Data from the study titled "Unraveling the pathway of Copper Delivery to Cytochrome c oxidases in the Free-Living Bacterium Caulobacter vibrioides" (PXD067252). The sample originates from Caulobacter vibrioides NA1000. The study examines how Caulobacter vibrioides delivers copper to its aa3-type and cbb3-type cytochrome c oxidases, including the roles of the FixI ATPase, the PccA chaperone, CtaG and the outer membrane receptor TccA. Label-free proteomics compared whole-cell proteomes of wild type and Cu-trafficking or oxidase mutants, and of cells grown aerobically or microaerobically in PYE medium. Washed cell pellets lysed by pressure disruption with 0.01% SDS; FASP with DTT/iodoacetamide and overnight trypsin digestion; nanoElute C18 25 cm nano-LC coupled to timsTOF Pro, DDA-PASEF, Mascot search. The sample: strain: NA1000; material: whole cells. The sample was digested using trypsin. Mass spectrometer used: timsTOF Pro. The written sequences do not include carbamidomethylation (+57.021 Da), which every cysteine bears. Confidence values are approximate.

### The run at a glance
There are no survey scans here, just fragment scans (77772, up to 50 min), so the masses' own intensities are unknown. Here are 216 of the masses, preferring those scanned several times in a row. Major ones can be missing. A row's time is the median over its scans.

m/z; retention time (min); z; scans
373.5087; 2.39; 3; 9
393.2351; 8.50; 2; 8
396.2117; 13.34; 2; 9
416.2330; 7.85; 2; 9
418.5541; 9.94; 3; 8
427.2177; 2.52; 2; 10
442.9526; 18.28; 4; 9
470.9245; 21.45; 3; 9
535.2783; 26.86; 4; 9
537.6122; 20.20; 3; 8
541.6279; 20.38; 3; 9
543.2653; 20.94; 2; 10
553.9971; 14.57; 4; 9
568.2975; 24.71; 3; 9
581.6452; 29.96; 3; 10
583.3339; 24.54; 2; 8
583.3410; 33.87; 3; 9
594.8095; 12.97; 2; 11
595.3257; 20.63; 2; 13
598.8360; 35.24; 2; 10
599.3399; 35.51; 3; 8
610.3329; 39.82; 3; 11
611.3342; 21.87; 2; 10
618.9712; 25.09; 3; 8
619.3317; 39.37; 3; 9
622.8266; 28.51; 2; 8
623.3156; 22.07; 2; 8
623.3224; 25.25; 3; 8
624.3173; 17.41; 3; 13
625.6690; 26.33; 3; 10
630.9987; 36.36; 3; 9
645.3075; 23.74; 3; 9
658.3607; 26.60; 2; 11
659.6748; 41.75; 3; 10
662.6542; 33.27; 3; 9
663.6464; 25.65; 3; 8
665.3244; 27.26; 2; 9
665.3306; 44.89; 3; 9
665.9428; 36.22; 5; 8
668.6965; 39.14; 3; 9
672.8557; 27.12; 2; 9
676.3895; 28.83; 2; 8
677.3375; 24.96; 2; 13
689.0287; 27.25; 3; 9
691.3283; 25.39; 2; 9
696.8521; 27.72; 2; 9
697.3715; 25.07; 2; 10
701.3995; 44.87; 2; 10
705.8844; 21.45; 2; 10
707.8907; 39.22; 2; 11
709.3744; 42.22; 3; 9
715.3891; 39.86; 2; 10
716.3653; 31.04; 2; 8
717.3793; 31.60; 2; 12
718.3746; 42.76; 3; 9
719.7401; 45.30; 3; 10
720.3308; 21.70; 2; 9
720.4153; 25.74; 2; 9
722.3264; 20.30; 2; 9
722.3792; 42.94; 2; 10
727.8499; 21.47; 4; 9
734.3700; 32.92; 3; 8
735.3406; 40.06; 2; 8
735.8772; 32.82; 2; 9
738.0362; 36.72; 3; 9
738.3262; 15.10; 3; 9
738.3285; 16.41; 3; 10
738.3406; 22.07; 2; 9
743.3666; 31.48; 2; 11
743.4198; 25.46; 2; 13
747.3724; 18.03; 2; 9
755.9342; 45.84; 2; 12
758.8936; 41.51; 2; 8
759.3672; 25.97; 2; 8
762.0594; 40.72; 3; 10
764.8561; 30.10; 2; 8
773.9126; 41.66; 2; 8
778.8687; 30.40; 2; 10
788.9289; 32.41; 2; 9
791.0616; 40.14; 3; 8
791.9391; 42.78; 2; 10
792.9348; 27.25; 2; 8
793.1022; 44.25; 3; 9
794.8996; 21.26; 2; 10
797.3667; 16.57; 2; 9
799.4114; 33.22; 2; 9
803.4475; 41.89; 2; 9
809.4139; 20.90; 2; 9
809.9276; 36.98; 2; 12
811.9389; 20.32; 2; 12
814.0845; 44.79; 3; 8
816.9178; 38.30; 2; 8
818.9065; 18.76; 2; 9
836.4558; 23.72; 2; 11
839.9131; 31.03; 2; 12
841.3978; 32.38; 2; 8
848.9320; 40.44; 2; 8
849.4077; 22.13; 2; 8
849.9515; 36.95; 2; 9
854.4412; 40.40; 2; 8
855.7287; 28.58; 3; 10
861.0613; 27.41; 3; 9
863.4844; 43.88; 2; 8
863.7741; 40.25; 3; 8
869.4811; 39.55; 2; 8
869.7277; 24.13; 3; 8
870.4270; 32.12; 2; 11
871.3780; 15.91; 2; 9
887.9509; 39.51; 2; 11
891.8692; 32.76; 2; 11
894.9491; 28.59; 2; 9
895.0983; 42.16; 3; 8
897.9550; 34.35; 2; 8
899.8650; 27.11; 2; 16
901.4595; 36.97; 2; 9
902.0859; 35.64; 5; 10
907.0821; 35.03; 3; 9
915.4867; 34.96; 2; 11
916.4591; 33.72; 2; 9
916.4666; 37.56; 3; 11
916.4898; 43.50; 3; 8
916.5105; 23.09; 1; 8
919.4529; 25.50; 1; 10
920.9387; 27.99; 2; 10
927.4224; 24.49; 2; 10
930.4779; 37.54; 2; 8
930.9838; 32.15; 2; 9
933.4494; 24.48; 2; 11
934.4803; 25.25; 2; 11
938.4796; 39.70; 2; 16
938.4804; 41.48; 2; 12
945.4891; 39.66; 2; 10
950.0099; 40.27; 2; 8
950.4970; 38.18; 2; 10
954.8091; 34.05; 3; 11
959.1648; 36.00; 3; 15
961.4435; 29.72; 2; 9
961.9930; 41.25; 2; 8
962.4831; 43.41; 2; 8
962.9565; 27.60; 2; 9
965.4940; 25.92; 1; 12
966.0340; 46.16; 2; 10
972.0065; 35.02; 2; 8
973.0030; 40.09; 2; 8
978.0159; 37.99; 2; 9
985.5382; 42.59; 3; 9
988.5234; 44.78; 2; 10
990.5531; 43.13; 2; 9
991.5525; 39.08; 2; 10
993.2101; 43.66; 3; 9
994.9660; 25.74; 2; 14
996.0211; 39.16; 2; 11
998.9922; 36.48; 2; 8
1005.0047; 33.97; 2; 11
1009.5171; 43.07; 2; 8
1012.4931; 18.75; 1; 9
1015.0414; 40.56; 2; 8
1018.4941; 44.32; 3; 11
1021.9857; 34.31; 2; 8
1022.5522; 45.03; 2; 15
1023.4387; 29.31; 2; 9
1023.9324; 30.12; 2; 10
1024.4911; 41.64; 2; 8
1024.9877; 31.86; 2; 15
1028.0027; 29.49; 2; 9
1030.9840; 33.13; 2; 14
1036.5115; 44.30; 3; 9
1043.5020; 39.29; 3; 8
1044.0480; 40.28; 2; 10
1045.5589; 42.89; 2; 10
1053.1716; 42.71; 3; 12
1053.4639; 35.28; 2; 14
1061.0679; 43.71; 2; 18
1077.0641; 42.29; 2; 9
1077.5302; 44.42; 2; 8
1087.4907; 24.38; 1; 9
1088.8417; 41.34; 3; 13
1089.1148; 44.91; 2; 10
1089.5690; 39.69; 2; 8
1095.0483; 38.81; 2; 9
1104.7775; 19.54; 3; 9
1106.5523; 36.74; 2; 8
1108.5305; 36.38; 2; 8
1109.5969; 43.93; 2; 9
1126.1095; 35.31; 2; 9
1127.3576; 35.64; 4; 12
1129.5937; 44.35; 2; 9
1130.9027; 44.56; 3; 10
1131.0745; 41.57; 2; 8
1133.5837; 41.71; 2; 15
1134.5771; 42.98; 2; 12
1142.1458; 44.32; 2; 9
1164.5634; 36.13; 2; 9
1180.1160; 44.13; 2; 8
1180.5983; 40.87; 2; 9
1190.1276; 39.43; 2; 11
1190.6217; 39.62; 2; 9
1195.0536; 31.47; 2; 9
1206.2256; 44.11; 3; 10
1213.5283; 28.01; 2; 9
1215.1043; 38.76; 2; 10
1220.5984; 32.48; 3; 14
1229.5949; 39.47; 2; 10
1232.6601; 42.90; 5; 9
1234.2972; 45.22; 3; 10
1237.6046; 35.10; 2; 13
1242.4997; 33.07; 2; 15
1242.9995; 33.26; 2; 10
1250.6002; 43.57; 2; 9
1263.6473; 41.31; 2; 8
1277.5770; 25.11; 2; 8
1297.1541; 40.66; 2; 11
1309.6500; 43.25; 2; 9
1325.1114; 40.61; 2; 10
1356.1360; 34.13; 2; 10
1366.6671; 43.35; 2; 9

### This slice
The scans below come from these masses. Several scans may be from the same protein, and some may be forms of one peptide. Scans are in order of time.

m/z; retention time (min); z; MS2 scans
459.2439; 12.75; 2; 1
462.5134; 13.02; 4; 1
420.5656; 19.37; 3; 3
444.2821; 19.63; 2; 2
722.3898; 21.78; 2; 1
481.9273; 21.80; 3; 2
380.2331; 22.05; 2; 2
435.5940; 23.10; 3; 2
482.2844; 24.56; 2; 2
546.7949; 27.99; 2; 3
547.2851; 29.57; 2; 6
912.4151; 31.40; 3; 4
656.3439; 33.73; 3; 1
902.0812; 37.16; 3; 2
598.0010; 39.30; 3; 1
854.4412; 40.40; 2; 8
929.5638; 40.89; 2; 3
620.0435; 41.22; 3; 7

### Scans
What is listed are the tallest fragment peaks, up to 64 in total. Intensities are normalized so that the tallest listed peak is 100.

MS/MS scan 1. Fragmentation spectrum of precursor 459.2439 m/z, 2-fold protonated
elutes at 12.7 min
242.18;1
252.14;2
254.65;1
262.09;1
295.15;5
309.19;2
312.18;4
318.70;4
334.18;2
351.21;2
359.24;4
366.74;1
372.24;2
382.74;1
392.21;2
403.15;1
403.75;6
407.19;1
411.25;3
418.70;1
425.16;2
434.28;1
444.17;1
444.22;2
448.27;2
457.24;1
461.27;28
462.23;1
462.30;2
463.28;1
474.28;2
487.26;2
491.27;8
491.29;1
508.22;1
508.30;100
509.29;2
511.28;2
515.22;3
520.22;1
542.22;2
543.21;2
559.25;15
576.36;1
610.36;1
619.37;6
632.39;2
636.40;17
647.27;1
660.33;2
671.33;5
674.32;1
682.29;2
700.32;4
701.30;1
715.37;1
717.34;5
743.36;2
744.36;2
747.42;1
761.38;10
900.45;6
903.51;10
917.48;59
Ions assigned: 359.24 [y3+ +LAR] | 295.15 [y5++ +DD] | 660.33 [y6+ +A] | 761.38 [y7+ +T] | 444.22 [b4+] | 559.25 [b5+ +D] | 743.36 [b7+ +LA] | 457.24 [y4-NH3+] | 744.36 [y7-NH3+] | 542.22 [b5-NH3+] | 715.37 [a7+] | 917.48 [parent+]
Hits:
1) RTADDLAR (probable, 90%)
From: Transmembrane protein (PGPGW) (CCNA_03461, A0A0H3CBN4)

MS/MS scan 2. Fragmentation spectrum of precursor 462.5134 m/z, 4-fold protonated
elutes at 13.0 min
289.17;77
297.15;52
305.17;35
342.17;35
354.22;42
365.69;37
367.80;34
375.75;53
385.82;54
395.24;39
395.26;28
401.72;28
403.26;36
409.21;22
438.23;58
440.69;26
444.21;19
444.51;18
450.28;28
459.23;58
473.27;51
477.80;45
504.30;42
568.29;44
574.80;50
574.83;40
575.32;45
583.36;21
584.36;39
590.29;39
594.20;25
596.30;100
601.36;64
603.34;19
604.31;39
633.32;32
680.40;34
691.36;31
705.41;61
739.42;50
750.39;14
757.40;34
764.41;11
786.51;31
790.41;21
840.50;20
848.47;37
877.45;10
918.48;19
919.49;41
Ions assigned: 403.26 [y4+] | 601.36 [y6+ +PT] | 459.23 [b5+] | 596.30 [b6+ +H] | 583.36 [y6-H2O+] | 840.50 [y9-NH3+] | 438.23 [b9-H2O++] | 568.29 [a6+]
Hits:
1) TSGGRHPVTPAGKPTKGAK (probable, 90%)
From: Large ribosomal subunit protein uL2 (rplB, B8H4D7)

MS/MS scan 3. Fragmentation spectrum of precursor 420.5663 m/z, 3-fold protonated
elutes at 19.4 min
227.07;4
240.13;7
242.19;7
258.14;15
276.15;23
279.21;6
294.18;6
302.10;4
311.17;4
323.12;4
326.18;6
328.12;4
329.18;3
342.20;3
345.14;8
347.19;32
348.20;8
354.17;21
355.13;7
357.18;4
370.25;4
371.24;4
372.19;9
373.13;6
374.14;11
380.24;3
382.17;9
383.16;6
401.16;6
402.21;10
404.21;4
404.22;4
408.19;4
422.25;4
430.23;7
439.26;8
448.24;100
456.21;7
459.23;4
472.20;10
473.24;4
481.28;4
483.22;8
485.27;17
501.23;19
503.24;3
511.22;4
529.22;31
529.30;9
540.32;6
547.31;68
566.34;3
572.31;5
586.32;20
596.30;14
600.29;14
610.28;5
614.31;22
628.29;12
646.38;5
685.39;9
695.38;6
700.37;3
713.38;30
Ions assigned: 276.15 [y2+ +EK] | 347.19 [y3+ +A] | 448.24 [y4+ +T] | 547.31 [y5+ +V] | 646.38 [y6+ +V] | 242.19 [b2+ +LK] | 370.25 [b4+ +AG] | 485.27 [b5+ +D] | 614.31 [b6+ +E] | 713.38 [b7+ +V] | 258.14 [y2-H2O+] | 329.18 [y3-H2O+] | 430.23 [y4-H2O+] | 529.30 [y5-H2O+] | 596.30 [b6-H2O+] | 695.38 [b7-H2O+] | 685.39 [a7+] | 372.19 [int KAGD] | 373.13 [int AGDE]
Hits:
1) LKAGDEVVTAEK (secure, 99%)
From: Large ribosomal subunit protein uL2 (rplB, B8H4D7)

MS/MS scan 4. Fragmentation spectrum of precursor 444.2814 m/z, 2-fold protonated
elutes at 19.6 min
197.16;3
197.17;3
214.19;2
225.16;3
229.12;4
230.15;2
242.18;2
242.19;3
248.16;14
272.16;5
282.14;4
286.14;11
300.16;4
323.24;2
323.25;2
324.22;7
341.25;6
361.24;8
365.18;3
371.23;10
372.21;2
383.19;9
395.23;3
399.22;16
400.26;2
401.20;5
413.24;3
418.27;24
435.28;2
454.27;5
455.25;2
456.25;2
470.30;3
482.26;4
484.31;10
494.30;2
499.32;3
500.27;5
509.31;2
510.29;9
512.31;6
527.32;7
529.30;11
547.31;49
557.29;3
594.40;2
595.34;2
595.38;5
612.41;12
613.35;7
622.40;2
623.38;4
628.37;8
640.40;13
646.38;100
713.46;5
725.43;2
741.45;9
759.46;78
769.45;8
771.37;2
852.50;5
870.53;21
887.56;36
Ions assigned: 248.16 [y2+ +TK] | 361.24 [y3+ +L] | 418.27 [y4+ +G] | 547.31 [y5+ +E] | 646.38 [y6+ +V] | 759.46 [y7+ +L] | 242.19 [b2+ +KL] | 341.25 [b3+ +V] | 470.30 [b4+ +E] | 527.32 [b5+ +G] | 640.40 [b6+ +L] | 741.45 [b7+ +T] | 371.23 [b7++] | 230.15 [y2-H2O+] | 400.26 [y4-H2O+] | 529.30 [y5-H2O+] | 628.37 [y6-H2O+] | 225.16 [b2-NH3+] | 323.25 [b3-H2O+] | 324.22 [b3-NH3+] | 509.31 [b5-H2O+] | 510.29 [b5-NH3+] | 622.40 [b6-H2O+] | 623.38 [b6-NH3+] | 214.19 [a2+] | 499.32 [a5+] | 612.41 [a6+] | 713.46 [a7+] | 435.28 [parent-H2O++] | 887.56 [parent+] | 229.12 [int VE] | 272.16 [int GLT] | 282.14 [int EGL-H2O] | 286.14 [int VEG] | 300.16 [int EGL] | 399.22 [int LVEG] | 401.20 [int EGLT]
Hits:
1) KLVEGLTK (secure, 99%)
From: Large ribosomal subunit protein uL2 (rplB, B8H4D7)

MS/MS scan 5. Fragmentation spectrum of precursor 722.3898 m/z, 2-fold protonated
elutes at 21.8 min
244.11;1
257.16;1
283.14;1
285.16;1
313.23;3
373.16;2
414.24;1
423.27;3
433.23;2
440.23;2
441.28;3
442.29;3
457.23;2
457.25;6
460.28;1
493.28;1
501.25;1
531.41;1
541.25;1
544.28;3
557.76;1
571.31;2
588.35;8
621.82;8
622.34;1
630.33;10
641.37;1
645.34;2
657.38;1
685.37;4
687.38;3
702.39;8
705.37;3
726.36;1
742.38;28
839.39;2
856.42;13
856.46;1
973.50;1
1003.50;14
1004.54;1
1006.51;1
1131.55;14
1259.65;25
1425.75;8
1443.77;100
Ions assigned: 457.25 [y4+] | 544.28 [y5+ +S] | 645.34 [y6+ +T] | 742.38 [y7+ +P] | 856.42 [y8+ +N] | 1003.50 [y9+ +F] | 1131.55 [y10+ +Q] | 1259.65 [y11+ +K] | 630.33 [y11++] | 313.23 [b3+ +ALK] | 441.28 [b4+ +Q] | 588.35 [b5+ +F] | 702.39 [b6+ +N] | 571.31 [b11++] | 440.23 [y4-NH3+] | 839.39 [y8-NH3+] | 557.76 [y10-NH3++] | 621.82 [y11-NH3++] | 423.27 [b4-H2O+] | 685.37 [b6-NH3+] | 1443.77 [parent+] | 257.16 [int KQ] | 283.14 [int PGQ]
Hits:
1) ALKQFNPTSPGQR (secure, 99%)
From: Large ribosomal subunit protein uL2 (rplB, B8H4D7)

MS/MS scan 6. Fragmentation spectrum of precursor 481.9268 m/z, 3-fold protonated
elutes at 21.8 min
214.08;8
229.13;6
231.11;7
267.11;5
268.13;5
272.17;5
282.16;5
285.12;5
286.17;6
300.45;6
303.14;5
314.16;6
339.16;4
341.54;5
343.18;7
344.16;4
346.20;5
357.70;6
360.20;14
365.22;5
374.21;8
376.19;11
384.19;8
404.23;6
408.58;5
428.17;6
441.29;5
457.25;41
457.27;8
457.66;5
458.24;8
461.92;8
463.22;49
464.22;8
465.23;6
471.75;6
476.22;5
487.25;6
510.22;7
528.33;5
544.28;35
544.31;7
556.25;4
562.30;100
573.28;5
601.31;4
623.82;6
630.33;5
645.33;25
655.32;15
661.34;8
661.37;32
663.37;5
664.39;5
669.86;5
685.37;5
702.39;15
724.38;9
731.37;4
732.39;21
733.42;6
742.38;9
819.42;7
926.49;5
The same neutral mass as scan 5, in a different charge state and at about the same time. Recurring here: scan 5's b4+, b6+, y4+, y5+, y6+, y7+ and y11++.
Ions assigned: 360.20 [y3+ +GQR] | 457.25 [y4+ +P] | 229.13 [y4++] | 544.28 [y5+ +S] | 645.33 [y6+ +T] | 742.38 [y7+ +P] | 630.33 [y11++] | 441.29 [b4+] | 702.39 [b6+ +FN] | 314.16 [y6-H2O++] | 724.38 [y7-H2O+] | 286.17 [b5-NH3++] | 685.37 [b6-NH3+] | 343.18 [b6-NH3++] | 562.30 [b11-H2O++] | 404.23 [int KQF]
Hits:
1) ALKQFNPTSPGQR (secure, 99%)
From: Large ribosomal subunit protein uL2 (rplB, B8H4D7)

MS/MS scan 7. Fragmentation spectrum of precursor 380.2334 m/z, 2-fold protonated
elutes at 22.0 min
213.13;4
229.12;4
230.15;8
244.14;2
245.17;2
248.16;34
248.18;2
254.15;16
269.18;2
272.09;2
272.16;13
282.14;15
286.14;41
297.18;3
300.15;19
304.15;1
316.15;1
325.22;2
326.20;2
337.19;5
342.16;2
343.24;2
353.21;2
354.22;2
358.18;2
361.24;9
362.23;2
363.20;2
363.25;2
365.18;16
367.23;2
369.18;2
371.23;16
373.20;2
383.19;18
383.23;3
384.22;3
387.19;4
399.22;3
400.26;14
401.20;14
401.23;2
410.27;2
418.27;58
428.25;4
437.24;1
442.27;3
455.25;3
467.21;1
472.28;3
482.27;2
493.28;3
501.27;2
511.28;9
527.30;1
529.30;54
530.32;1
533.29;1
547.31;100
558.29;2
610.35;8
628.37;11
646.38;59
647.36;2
Against scan 4, the neutral mass is about 128.10 Da lighter. The peaks in common include scan 4's y2+, y3+, y4+, y5+ and y6+. Moved by the same mass: scan 4's b5+ to 399.22 (b4+ here).
Ions assigned: 248.16 [y2+ +TK] | 361.24 [y3+ +L] | 418.27 [y4+ +G] | 547.31 [y5+ +E] | 646.38 [y6+ +V] | 399.22 [b4+] | 230.15 [y2-H2O+] | 343.24 [y3-H2O+] | 400.26 [y4-H2O+] | 401.23 [y4-NH3+] | 529.30 [y5-H2O+] | 628.37 [y6-H2O+] | 371.23 [parent-H2O++] | 272.16 [int GLT] | 282.14 [int EGL-H2O] | 286.14 [int VEG] | 300.15 [int EGL] | 401.20 [int EGLT]
Hits:
1) LVEGLTK (secure, 99%)
From: Large ribosomal subunit protein uL2 (rplB, B8H4D7)

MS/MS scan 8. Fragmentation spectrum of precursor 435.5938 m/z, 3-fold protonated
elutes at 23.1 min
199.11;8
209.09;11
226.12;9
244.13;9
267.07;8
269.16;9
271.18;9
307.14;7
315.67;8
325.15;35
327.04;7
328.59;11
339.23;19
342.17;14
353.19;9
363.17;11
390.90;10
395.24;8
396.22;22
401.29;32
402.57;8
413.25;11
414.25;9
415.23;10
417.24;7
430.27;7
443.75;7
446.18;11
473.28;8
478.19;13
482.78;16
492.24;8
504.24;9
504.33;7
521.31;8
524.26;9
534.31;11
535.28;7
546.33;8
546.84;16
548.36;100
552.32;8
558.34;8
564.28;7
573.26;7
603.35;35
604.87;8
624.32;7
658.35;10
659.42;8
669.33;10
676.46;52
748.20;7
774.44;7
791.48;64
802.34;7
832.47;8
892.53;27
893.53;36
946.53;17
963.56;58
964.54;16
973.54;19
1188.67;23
Ions assigned: 401.29 [y3+ +IIR] | 548.36 [y4+ +F] | 676.46 [y5+ +K] | 791.48 [y6+ +D] | 892.53 [y7+ +T] | 963.56 [y8+ +A] | 546.33 [y9++ +K] | 603.35 [y10++ +N] | 402.57 [y10+++] | 413.25 [b4+] | 271.18 [y2-NH3+] | 946.53 [y8-NH3+] | 473.28 [y8-H2O++] | 1188.67 [y10-NH3+] | 395.24 [b4-H2O+] | 396.22 [b4-NH3+] | 244.13 [int DK] | 415.23 [int NKAT]
Hits:
1) VNKATDKFIIR (secure, 99%)
From: Large ribosomal subunit protein uL2 (rplB, B8H4D7)

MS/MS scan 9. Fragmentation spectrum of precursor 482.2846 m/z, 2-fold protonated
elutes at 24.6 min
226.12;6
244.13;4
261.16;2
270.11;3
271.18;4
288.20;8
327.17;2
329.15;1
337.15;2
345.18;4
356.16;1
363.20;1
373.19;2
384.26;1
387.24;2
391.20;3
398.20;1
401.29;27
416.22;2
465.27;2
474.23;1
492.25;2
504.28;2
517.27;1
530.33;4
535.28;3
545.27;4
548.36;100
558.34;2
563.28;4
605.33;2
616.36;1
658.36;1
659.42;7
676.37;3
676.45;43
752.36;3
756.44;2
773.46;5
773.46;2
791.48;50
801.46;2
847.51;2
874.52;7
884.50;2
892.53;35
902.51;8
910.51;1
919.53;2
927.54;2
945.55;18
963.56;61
Relative to scan 8, this peptide measures about 341.20 Da lighter. The peaks in common include scan 8's y3+, y4+, y5+, y6+ and y7+.
Ions assigned: 288.20 [y2+ +IR] | 401.29 [y3+ +I] | 548.36 [y4+ +F] | 676.45 [y5+ +K] | 791.48 [y6+ +D] | 892.53 [y7+ +T] | 416.22 [b4+] | 563.28 [b5+ +F] | 676.37 [b6+ +I] | 271.18 [y2-NH3+] | 384.26 [y3-NH3+] | 659.42 [y5-NH3+] | 773.46 [y6-H2O+] | 387.24 [y6-H2O++] | 874.52 [y7-H2O+] | 270.11 [b3-H2O+] | 398.20 [b4-H2O+] | 545.27 [b5-H2O+] | 658.36 [b6-H2O+] | 535.28 [a5+] | 963.56 [parent+] | 244.13 [int DK] | 261.16 [int FI] | 327.17 [int TDK-H2O] | 345.18 [int TDK] | 391.20 [int DKF] | 492.25 [int TDKF] | 504.28 [int DKFI]
Hits:
1) ATDKFIIR (secure, 99%)
From: Large ribosomal subunit protein uL2 (rplB, B8H4D7)

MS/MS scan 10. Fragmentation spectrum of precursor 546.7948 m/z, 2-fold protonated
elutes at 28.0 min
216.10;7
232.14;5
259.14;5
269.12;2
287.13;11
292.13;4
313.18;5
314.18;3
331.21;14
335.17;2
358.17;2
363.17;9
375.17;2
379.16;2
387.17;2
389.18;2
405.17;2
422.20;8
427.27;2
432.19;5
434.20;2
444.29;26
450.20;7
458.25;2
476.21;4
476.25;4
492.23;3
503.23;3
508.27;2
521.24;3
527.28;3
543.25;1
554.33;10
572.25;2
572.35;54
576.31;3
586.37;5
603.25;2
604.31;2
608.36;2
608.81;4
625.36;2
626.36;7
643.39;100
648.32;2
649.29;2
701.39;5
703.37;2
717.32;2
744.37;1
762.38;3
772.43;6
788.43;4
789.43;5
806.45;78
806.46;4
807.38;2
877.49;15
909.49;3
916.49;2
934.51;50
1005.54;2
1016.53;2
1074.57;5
Ions assigned: 232.14 [y2+ +GR] | 331.21 [y3+ +V] | 444.29 [y4+ +L] | 572.35 [y5+ +Q] | 643.39 [y6+ +A] | 806.45 [y7+ +Y] | 877.49 [y8+ +A] | 934.51 [y9+ +G] | 1005.54 [y10+ +A] | 216.10 [b3+ +SAG] | 287.13 [b4+ +A] | 450.20 [b5+ +Y] | 521.24 [b6+ +A] | 649.29 [b7+ +Q] | 762.38 [b8+ +L] | 314.18 [y3-NH3+] | 427.27 [y4-NH3+] | 626.36 [y6-NH3+] | 789.43 [y7-NH3+] | 269.12 [b4-H2O+] | 432.19 [b5-H2O+] | 503.23 [b6-H2O+] | 744.37 [b8-H2O+] | 259.14 [a4+] | 422.20 [a5+] | 292.13 [int GAY] | 363.17 [int YAQ] | 434.20 [int AYAQ] | 476.25 [int YAQL]
Hits:
1) SAGAYAQLVGR (secure, 99%)
From: Large ribosomal subunit protein uL2 (rplB, B8H4D7)

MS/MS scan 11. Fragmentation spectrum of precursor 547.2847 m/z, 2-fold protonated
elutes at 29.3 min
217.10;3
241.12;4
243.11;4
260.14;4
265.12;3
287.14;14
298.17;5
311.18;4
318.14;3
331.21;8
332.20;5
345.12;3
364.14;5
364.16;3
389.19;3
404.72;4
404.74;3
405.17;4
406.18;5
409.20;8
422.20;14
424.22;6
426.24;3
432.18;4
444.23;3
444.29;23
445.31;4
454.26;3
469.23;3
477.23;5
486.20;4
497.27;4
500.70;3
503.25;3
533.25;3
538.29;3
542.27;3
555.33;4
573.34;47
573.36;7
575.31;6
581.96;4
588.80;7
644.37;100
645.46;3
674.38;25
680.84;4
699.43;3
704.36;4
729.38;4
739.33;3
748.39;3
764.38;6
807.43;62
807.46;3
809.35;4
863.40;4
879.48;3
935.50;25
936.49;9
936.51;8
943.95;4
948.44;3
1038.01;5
Relative to scan 10, this peptide measures about 0.98 Da heavier. The peaks in common include that scan's b4+, y3+ and y4+. Shifted by that mass: scan 10's y5+ to 573.34, y6+ to 644.37, y7+ to 807.43, y9+ to 935.50.
Ions assigned: 331.21 [y3+ +VGR] | 444.29 [y4+ +L] | 573.34 [y5+ +Q[+0.9840]] | 644.37 [y6+ +A] | 807.43 [y7+ +Y] | 935.50 [y9+ +GA] | 287.14 [b4+] | 477.23 [int YAQ[+0.9840]L]
Hits:
1) SAGAYAQ[+0.9840]LVGR (secure, 99%)
From: Large ribosomal subunit protein uL2 (rplB, B8H4D7)

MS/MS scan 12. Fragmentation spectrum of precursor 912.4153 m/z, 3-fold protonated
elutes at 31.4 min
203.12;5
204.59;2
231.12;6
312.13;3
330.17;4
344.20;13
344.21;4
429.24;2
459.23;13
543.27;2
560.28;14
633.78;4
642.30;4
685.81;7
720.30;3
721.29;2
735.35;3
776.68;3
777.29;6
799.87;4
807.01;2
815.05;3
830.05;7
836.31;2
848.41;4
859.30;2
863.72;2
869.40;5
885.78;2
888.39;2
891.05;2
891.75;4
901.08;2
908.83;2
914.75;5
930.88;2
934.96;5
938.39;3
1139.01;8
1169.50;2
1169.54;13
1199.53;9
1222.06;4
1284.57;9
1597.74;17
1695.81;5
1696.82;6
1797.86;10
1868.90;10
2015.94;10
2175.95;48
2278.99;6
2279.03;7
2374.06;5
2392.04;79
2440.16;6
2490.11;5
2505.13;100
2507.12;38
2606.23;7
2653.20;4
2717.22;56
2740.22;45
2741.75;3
Ions assigned: 1169.54 [y10+] | 642.30 [y11++ +N] | 685.81 [y12++ +S] | 735.35 [y13++ +V] | 1597.74 [y15+ +GA] | 1696.82 [y16+ +V] | 1797.86 [y17+ +T] | 1868.90 [y18+ +A] | 934.96 [y18++] | 2015.94 [y19+ +M[+15.9949]] | 2175.95 [y20+ +C] | 1139.01 [y21++ +T] | 2392.04 [y22+ +D] | 2505.13 [y23+ +L] | 231.12 [b2+ +MV] | 344.20 [b3+ +L] | 459.23 [b4+ +D] | 560.28 [b5+ +T] | 720.30 [b6+ +C] | 938.39 [b8+ +M[+15.9949]A] | 633.78 [y11-NH3++] | 2374.06 [y22-H2O+] | 203.12 [a2+] | 330.17 [int LDT] | 429.24 [int VLDT]
Hits:
1) MVLDTCM[+15.9949]ATVGAVSNPDHM[+15.9949]NQNLGK (secure, 99%)
From: Large ribosomal subunit protein uL2 (rplB, B8H4D7)

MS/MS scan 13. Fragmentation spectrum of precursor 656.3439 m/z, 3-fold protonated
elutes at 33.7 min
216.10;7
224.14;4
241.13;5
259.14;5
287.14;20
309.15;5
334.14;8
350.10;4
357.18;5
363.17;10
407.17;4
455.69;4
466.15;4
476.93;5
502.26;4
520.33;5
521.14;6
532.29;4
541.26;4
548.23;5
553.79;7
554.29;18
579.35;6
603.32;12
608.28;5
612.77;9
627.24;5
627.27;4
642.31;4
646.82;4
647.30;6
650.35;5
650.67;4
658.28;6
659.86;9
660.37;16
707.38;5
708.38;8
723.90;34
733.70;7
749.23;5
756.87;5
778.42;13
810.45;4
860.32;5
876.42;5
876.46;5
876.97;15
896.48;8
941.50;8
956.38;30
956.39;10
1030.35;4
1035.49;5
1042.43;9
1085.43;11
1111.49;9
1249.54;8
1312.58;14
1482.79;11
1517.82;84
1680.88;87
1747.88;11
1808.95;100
Relative to scan 10, this peptide measures about 874.43 Da heavier. Shared peaks include scan 10's b3+ and b4+. Shifted by that mass: that scan's y6+ to 1517.82 (y14+ here), y7+ to 1680.88 (y15+ here), y9+ to 1808.95 (y17+ here).
Ions assigned: 650.35 [y5+] | 707.38 [y6+ +G] | 778.42 [y7+ +A] | 553.79 [y10++ +GRD] | 603.32 [y11++ +V] | 659.86 [y12++ +L] | 723.90 [y13++ +Q] | 1517.82 [y14+ +A] | 1680.88 [y15+ +Y] | 876.46 [y16++ +A] | 1808.95 [y17+ +G] | 216.10 [b3+ +SAG] | 287.14 [b4+ +A] | 876.42 [y8-NH3+] | 896.48 [y17-NH3++] | 650.67 [parent-NH3+++] | 363.17 [int YAQ]
Hits:
1) SAGAYAQLVGRDAGYAQIR (secure, 99%)
From: Large ribosomal subunit protein uL2 (rplB, B8H4D7)

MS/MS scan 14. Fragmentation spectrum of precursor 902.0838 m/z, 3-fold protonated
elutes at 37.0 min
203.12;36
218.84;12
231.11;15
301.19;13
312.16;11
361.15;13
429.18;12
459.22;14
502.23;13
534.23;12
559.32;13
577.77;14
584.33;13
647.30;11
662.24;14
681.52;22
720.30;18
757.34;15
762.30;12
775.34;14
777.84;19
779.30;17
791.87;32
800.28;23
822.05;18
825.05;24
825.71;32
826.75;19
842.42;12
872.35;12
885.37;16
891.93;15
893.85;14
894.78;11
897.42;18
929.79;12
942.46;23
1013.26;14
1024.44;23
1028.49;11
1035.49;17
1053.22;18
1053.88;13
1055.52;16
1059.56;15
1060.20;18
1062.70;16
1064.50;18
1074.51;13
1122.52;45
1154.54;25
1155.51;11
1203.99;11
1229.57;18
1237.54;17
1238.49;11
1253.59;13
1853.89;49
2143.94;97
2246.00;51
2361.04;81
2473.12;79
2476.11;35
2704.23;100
Relative to scan 12, the neutral mass is about 30.99 Da lighter. Recurring here: scan 12's b4+ and b6+. Shifted by that mass: that scan's y22+ to 2361.04.
Ions assigned: 559.32 [y5+] | 942.46 [y8+ +HMN[+0.9840]] | 1154.54 [y10+ +PD] | 577.77 [y10++] | 791.87 [y15++] | 891.93 [y17++ +TV] | 1853.89 [y18+ +A] | 2246.00 [y21+ +TCM] | 2361.04 [y22+ +D] | 1237.54 [y23++ +L] | 459.22 [b4+] | 720.30 [b6+ +TC] | 1122.52 [b10+] | 203.12 [a2+] | 2704.23 [parent+]
Hits:
1) MVLDTCMATVGAVSNPDHMN[+0.9840]QNLGK (uncertain, 60%)
From: Large ribosomal subunit protein uL2 (rplB, B8H4D7), if the peptide is right

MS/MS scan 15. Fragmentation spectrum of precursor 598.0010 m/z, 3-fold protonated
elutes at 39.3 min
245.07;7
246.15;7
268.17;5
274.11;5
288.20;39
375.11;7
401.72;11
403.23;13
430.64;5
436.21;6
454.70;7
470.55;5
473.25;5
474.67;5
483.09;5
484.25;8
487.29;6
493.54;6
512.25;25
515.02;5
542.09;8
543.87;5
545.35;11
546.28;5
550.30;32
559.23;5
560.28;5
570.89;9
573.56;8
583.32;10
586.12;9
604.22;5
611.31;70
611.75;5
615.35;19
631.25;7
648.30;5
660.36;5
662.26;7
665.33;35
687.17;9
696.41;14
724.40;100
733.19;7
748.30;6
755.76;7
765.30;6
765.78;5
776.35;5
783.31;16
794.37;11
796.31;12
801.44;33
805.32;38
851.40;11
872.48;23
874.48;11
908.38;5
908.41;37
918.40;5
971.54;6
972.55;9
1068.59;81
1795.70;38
Ions assigned: 288.20 [y2+ +LR] | 487.29 [y4+ +QA] | 615.35 [y5+ +Q] | 801.44 [y6+ +W] | 872.48 [y7+ +A] | 971.54 [y8+ +V] | 1068.59 [y9+ +P] | 512.25 [b4+] | 611.31 [b5+ +V] | 724.40 [b6+ +I] | 484.25 [a4+] | 583.32 [a5+]
Hits:
1) REPEVIPVAWQQALR (secure, 99%)
From: Transmembrane protein (PGPGW) (CCNA_03461, A0A0H3CBN4)

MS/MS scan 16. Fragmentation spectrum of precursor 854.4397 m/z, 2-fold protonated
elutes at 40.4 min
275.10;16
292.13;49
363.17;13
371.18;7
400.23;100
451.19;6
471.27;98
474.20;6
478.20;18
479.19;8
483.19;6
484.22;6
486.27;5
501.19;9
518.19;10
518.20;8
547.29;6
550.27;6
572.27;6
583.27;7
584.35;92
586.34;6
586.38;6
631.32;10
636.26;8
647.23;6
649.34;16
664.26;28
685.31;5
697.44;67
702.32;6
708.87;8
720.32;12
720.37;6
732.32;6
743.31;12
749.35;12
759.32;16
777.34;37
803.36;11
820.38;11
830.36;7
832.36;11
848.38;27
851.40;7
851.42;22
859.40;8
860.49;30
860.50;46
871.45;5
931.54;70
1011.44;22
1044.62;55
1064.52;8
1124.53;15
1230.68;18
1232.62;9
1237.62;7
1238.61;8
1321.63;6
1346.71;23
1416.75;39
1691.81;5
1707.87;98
Ions assigned: 400.23 [y3+ +PQR] | 471.27 [y4+ +A] | 584.35 [y5+ +L] | 697.44 [y6+ +I] | 860.50 [y7+ +Y] | 931.54 [y8+ +A] | 1044.62 [y9+ +L] | 1230.68 [y11+ +GE] | 1416.75 [y13+ +AD] | 708.87 [y13++] | 292.13 [b2+ +YQ] | 363.17 [b3+ +A] | 478.20 [b4+ +D] | 664.26 [b6+ +GE] | 777.34 [b7+ +L] | 848.38 [b8+ +A] | 1011.44 [b9+ +Y] | 1124.53 [b10+ +I] | 1237.62 [b11+ +L] | 275.10 [b2-NH3+] | 518.19 [b5-NH3+] | 647.23 [b6-NH3+] | 759.32 [b7-H2O+] | 830.36 [b8-H2O+] | 636.26 [a6+] | 749.35 [a7+] | 820.38 [a8+] | 1707.87 [parent+]
Hits:
1) YQADGELAYILAPQR (secure, 99%)
From: Large ribosomal subunit protein uL2 (rplB, B8H4D7)

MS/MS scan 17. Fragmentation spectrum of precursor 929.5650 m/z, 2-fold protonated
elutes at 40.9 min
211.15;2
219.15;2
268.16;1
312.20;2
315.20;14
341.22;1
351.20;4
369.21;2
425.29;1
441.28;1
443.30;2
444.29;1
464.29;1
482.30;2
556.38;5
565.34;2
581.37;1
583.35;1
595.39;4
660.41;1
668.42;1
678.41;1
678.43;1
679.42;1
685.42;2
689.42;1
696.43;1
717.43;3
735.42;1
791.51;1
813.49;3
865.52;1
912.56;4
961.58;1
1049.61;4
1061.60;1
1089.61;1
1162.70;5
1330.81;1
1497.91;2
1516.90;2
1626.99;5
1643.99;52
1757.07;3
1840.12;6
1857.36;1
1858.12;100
Ions assigned: 315.20 [y3+ +PAK] | 443.30 [y4+ +K] | 556.38 [y5+ +L] | 685.42 [y6+ +E] | 912.56 [y8+ +NI] | 1049.61 [y9+ +H] | 1162.70 [y10+ +I] | 717.43 [y13++ +GTI] | 1643.99 [y15+ +PI] | 1757.07 [y16+ +L] | 312.20 [b3+ +TLP] | 482.30 [b5+ +IG] | 583.35 [b6+ +T] | 696.43 [b7+ +I] | 425.29 [y4-H2O+] | 1626.99 [y15-NH3+] | 813.49 [y15-H2O++] | 464.29 [b5-H2O+] | 565.34 [b6-H2O+] | 678.41 [b7-H2O+] | 791.51 [b8-H2O+] | 1858.12 [parent+] | 211.15 [int LP] | 369.21 [int PIGT] | 595.39 [int PIGTII]
Hits:
1) TLPIGTIIHNIELKPAK (secure, 99%)
From: Large ribosomal subunit protein uL2 (rplB, B8H4D7)

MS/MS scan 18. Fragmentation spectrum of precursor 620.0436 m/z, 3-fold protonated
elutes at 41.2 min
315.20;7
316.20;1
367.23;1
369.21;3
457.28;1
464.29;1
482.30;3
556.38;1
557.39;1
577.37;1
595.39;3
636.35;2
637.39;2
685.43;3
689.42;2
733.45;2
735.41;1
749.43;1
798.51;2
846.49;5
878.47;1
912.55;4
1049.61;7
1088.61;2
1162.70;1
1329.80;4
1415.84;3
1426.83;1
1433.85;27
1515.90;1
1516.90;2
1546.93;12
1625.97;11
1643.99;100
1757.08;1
The same neutral mass as scan 17, in a different charge state and at about the same time. Recurring here: scan 17's y3+, y5+, y6+, y8+, y9+, y10+, y15+ and y16+.
Ions assigned: 315.20 [y3+ +PAK] | 556.38 [y5+ +LK] | 685.43 [y6+ +E] | 798.51 [y7+ +I] | 912.55 [y8+ +N] | 1049.61 [y9+ +H] | 1162.70 [y10+ +I] | 1433.85 [y13+ +GTI] | 1546.93 [y14+ +I] | 1643.99 [y15+ +P] | 1757.08 [y16+ +L] | 482.30 [b5+] | 1415.84 [b13+] | 1625.97 [y15-H2O+] | 464.29 [b5-H2O+] | 369.21 [int PIGT] | 595.39 [int PIGTII]
Hits:
1) TLPIGTIIHNIELKPAK (secure, 98%)
From: Large ribosomal subunit protein uL2 (rplB, B8H4D7)

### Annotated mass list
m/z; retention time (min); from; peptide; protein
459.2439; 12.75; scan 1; RTADDLAR; Transmembrane protein (PGPGW) (A0A0H3CBN4)
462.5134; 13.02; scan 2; TSGGRHPVTPAGKPTKGAK; rplB
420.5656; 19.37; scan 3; LKAGDEVVTAEK; rplB
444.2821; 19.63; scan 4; KLVEGLTK; rplB
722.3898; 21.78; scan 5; ALKQFNPTSPGQR; rplB
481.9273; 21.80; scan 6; ALKQFNPTSPGQR; rplB
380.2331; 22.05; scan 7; LVEGLTK; rplB
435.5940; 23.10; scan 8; VNKATDKFIIR; rplB
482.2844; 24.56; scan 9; ATDKFIIR; rplB
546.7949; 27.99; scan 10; SAGAYAQLVGR; rplB
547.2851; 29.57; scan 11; SAGAYAQ[+0.9840]LVGR; rplB
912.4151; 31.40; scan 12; MVLDTCM[+15.9949]ATVGAVSNPDHM[+15.9949]NQNLGK; rplB
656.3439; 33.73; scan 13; SAGAYAQLVGRDAGYAQIR; rplB
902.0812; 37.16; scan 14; MVLDTCMATVGAVSNPDHMN[+0.9840]QNLGK (uncertain); rplB, if the peptide is right
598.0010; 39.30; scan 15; REPEVIPVAWQQALR; Transmembrane protein (PGPGW) (A0A0H3CBN4)
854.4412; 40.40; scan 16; YQADGELAYILAPQR; rplB
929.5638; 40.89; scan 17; TLPIGTIIHNIELKPAK; rplB
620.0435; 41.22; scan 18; TLPIGTIIHNIELKPAK; rplB

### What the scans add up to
- Scans 1 and 15: 2 peptides of Transmembrane protein (PGPGW) (CCNA_03461, A0A0H3CBN4). These scans cover residues 13-20 and 95-109 of its 139 residues.
- Scans 2, 3, 4, 5, 6, 7, 8, 9, 10, 11, 12, 13, 16, 17 and 18: 12 peptides of Large ribosomal subunit protein uL2 (rplB, B8H4D7). These scans cover residues 2-14, 32-39, 95-121, 134-150, 157-175, 183-207, 239-257 and 260-270 of its 279 residues. Scan 14 may belong here too.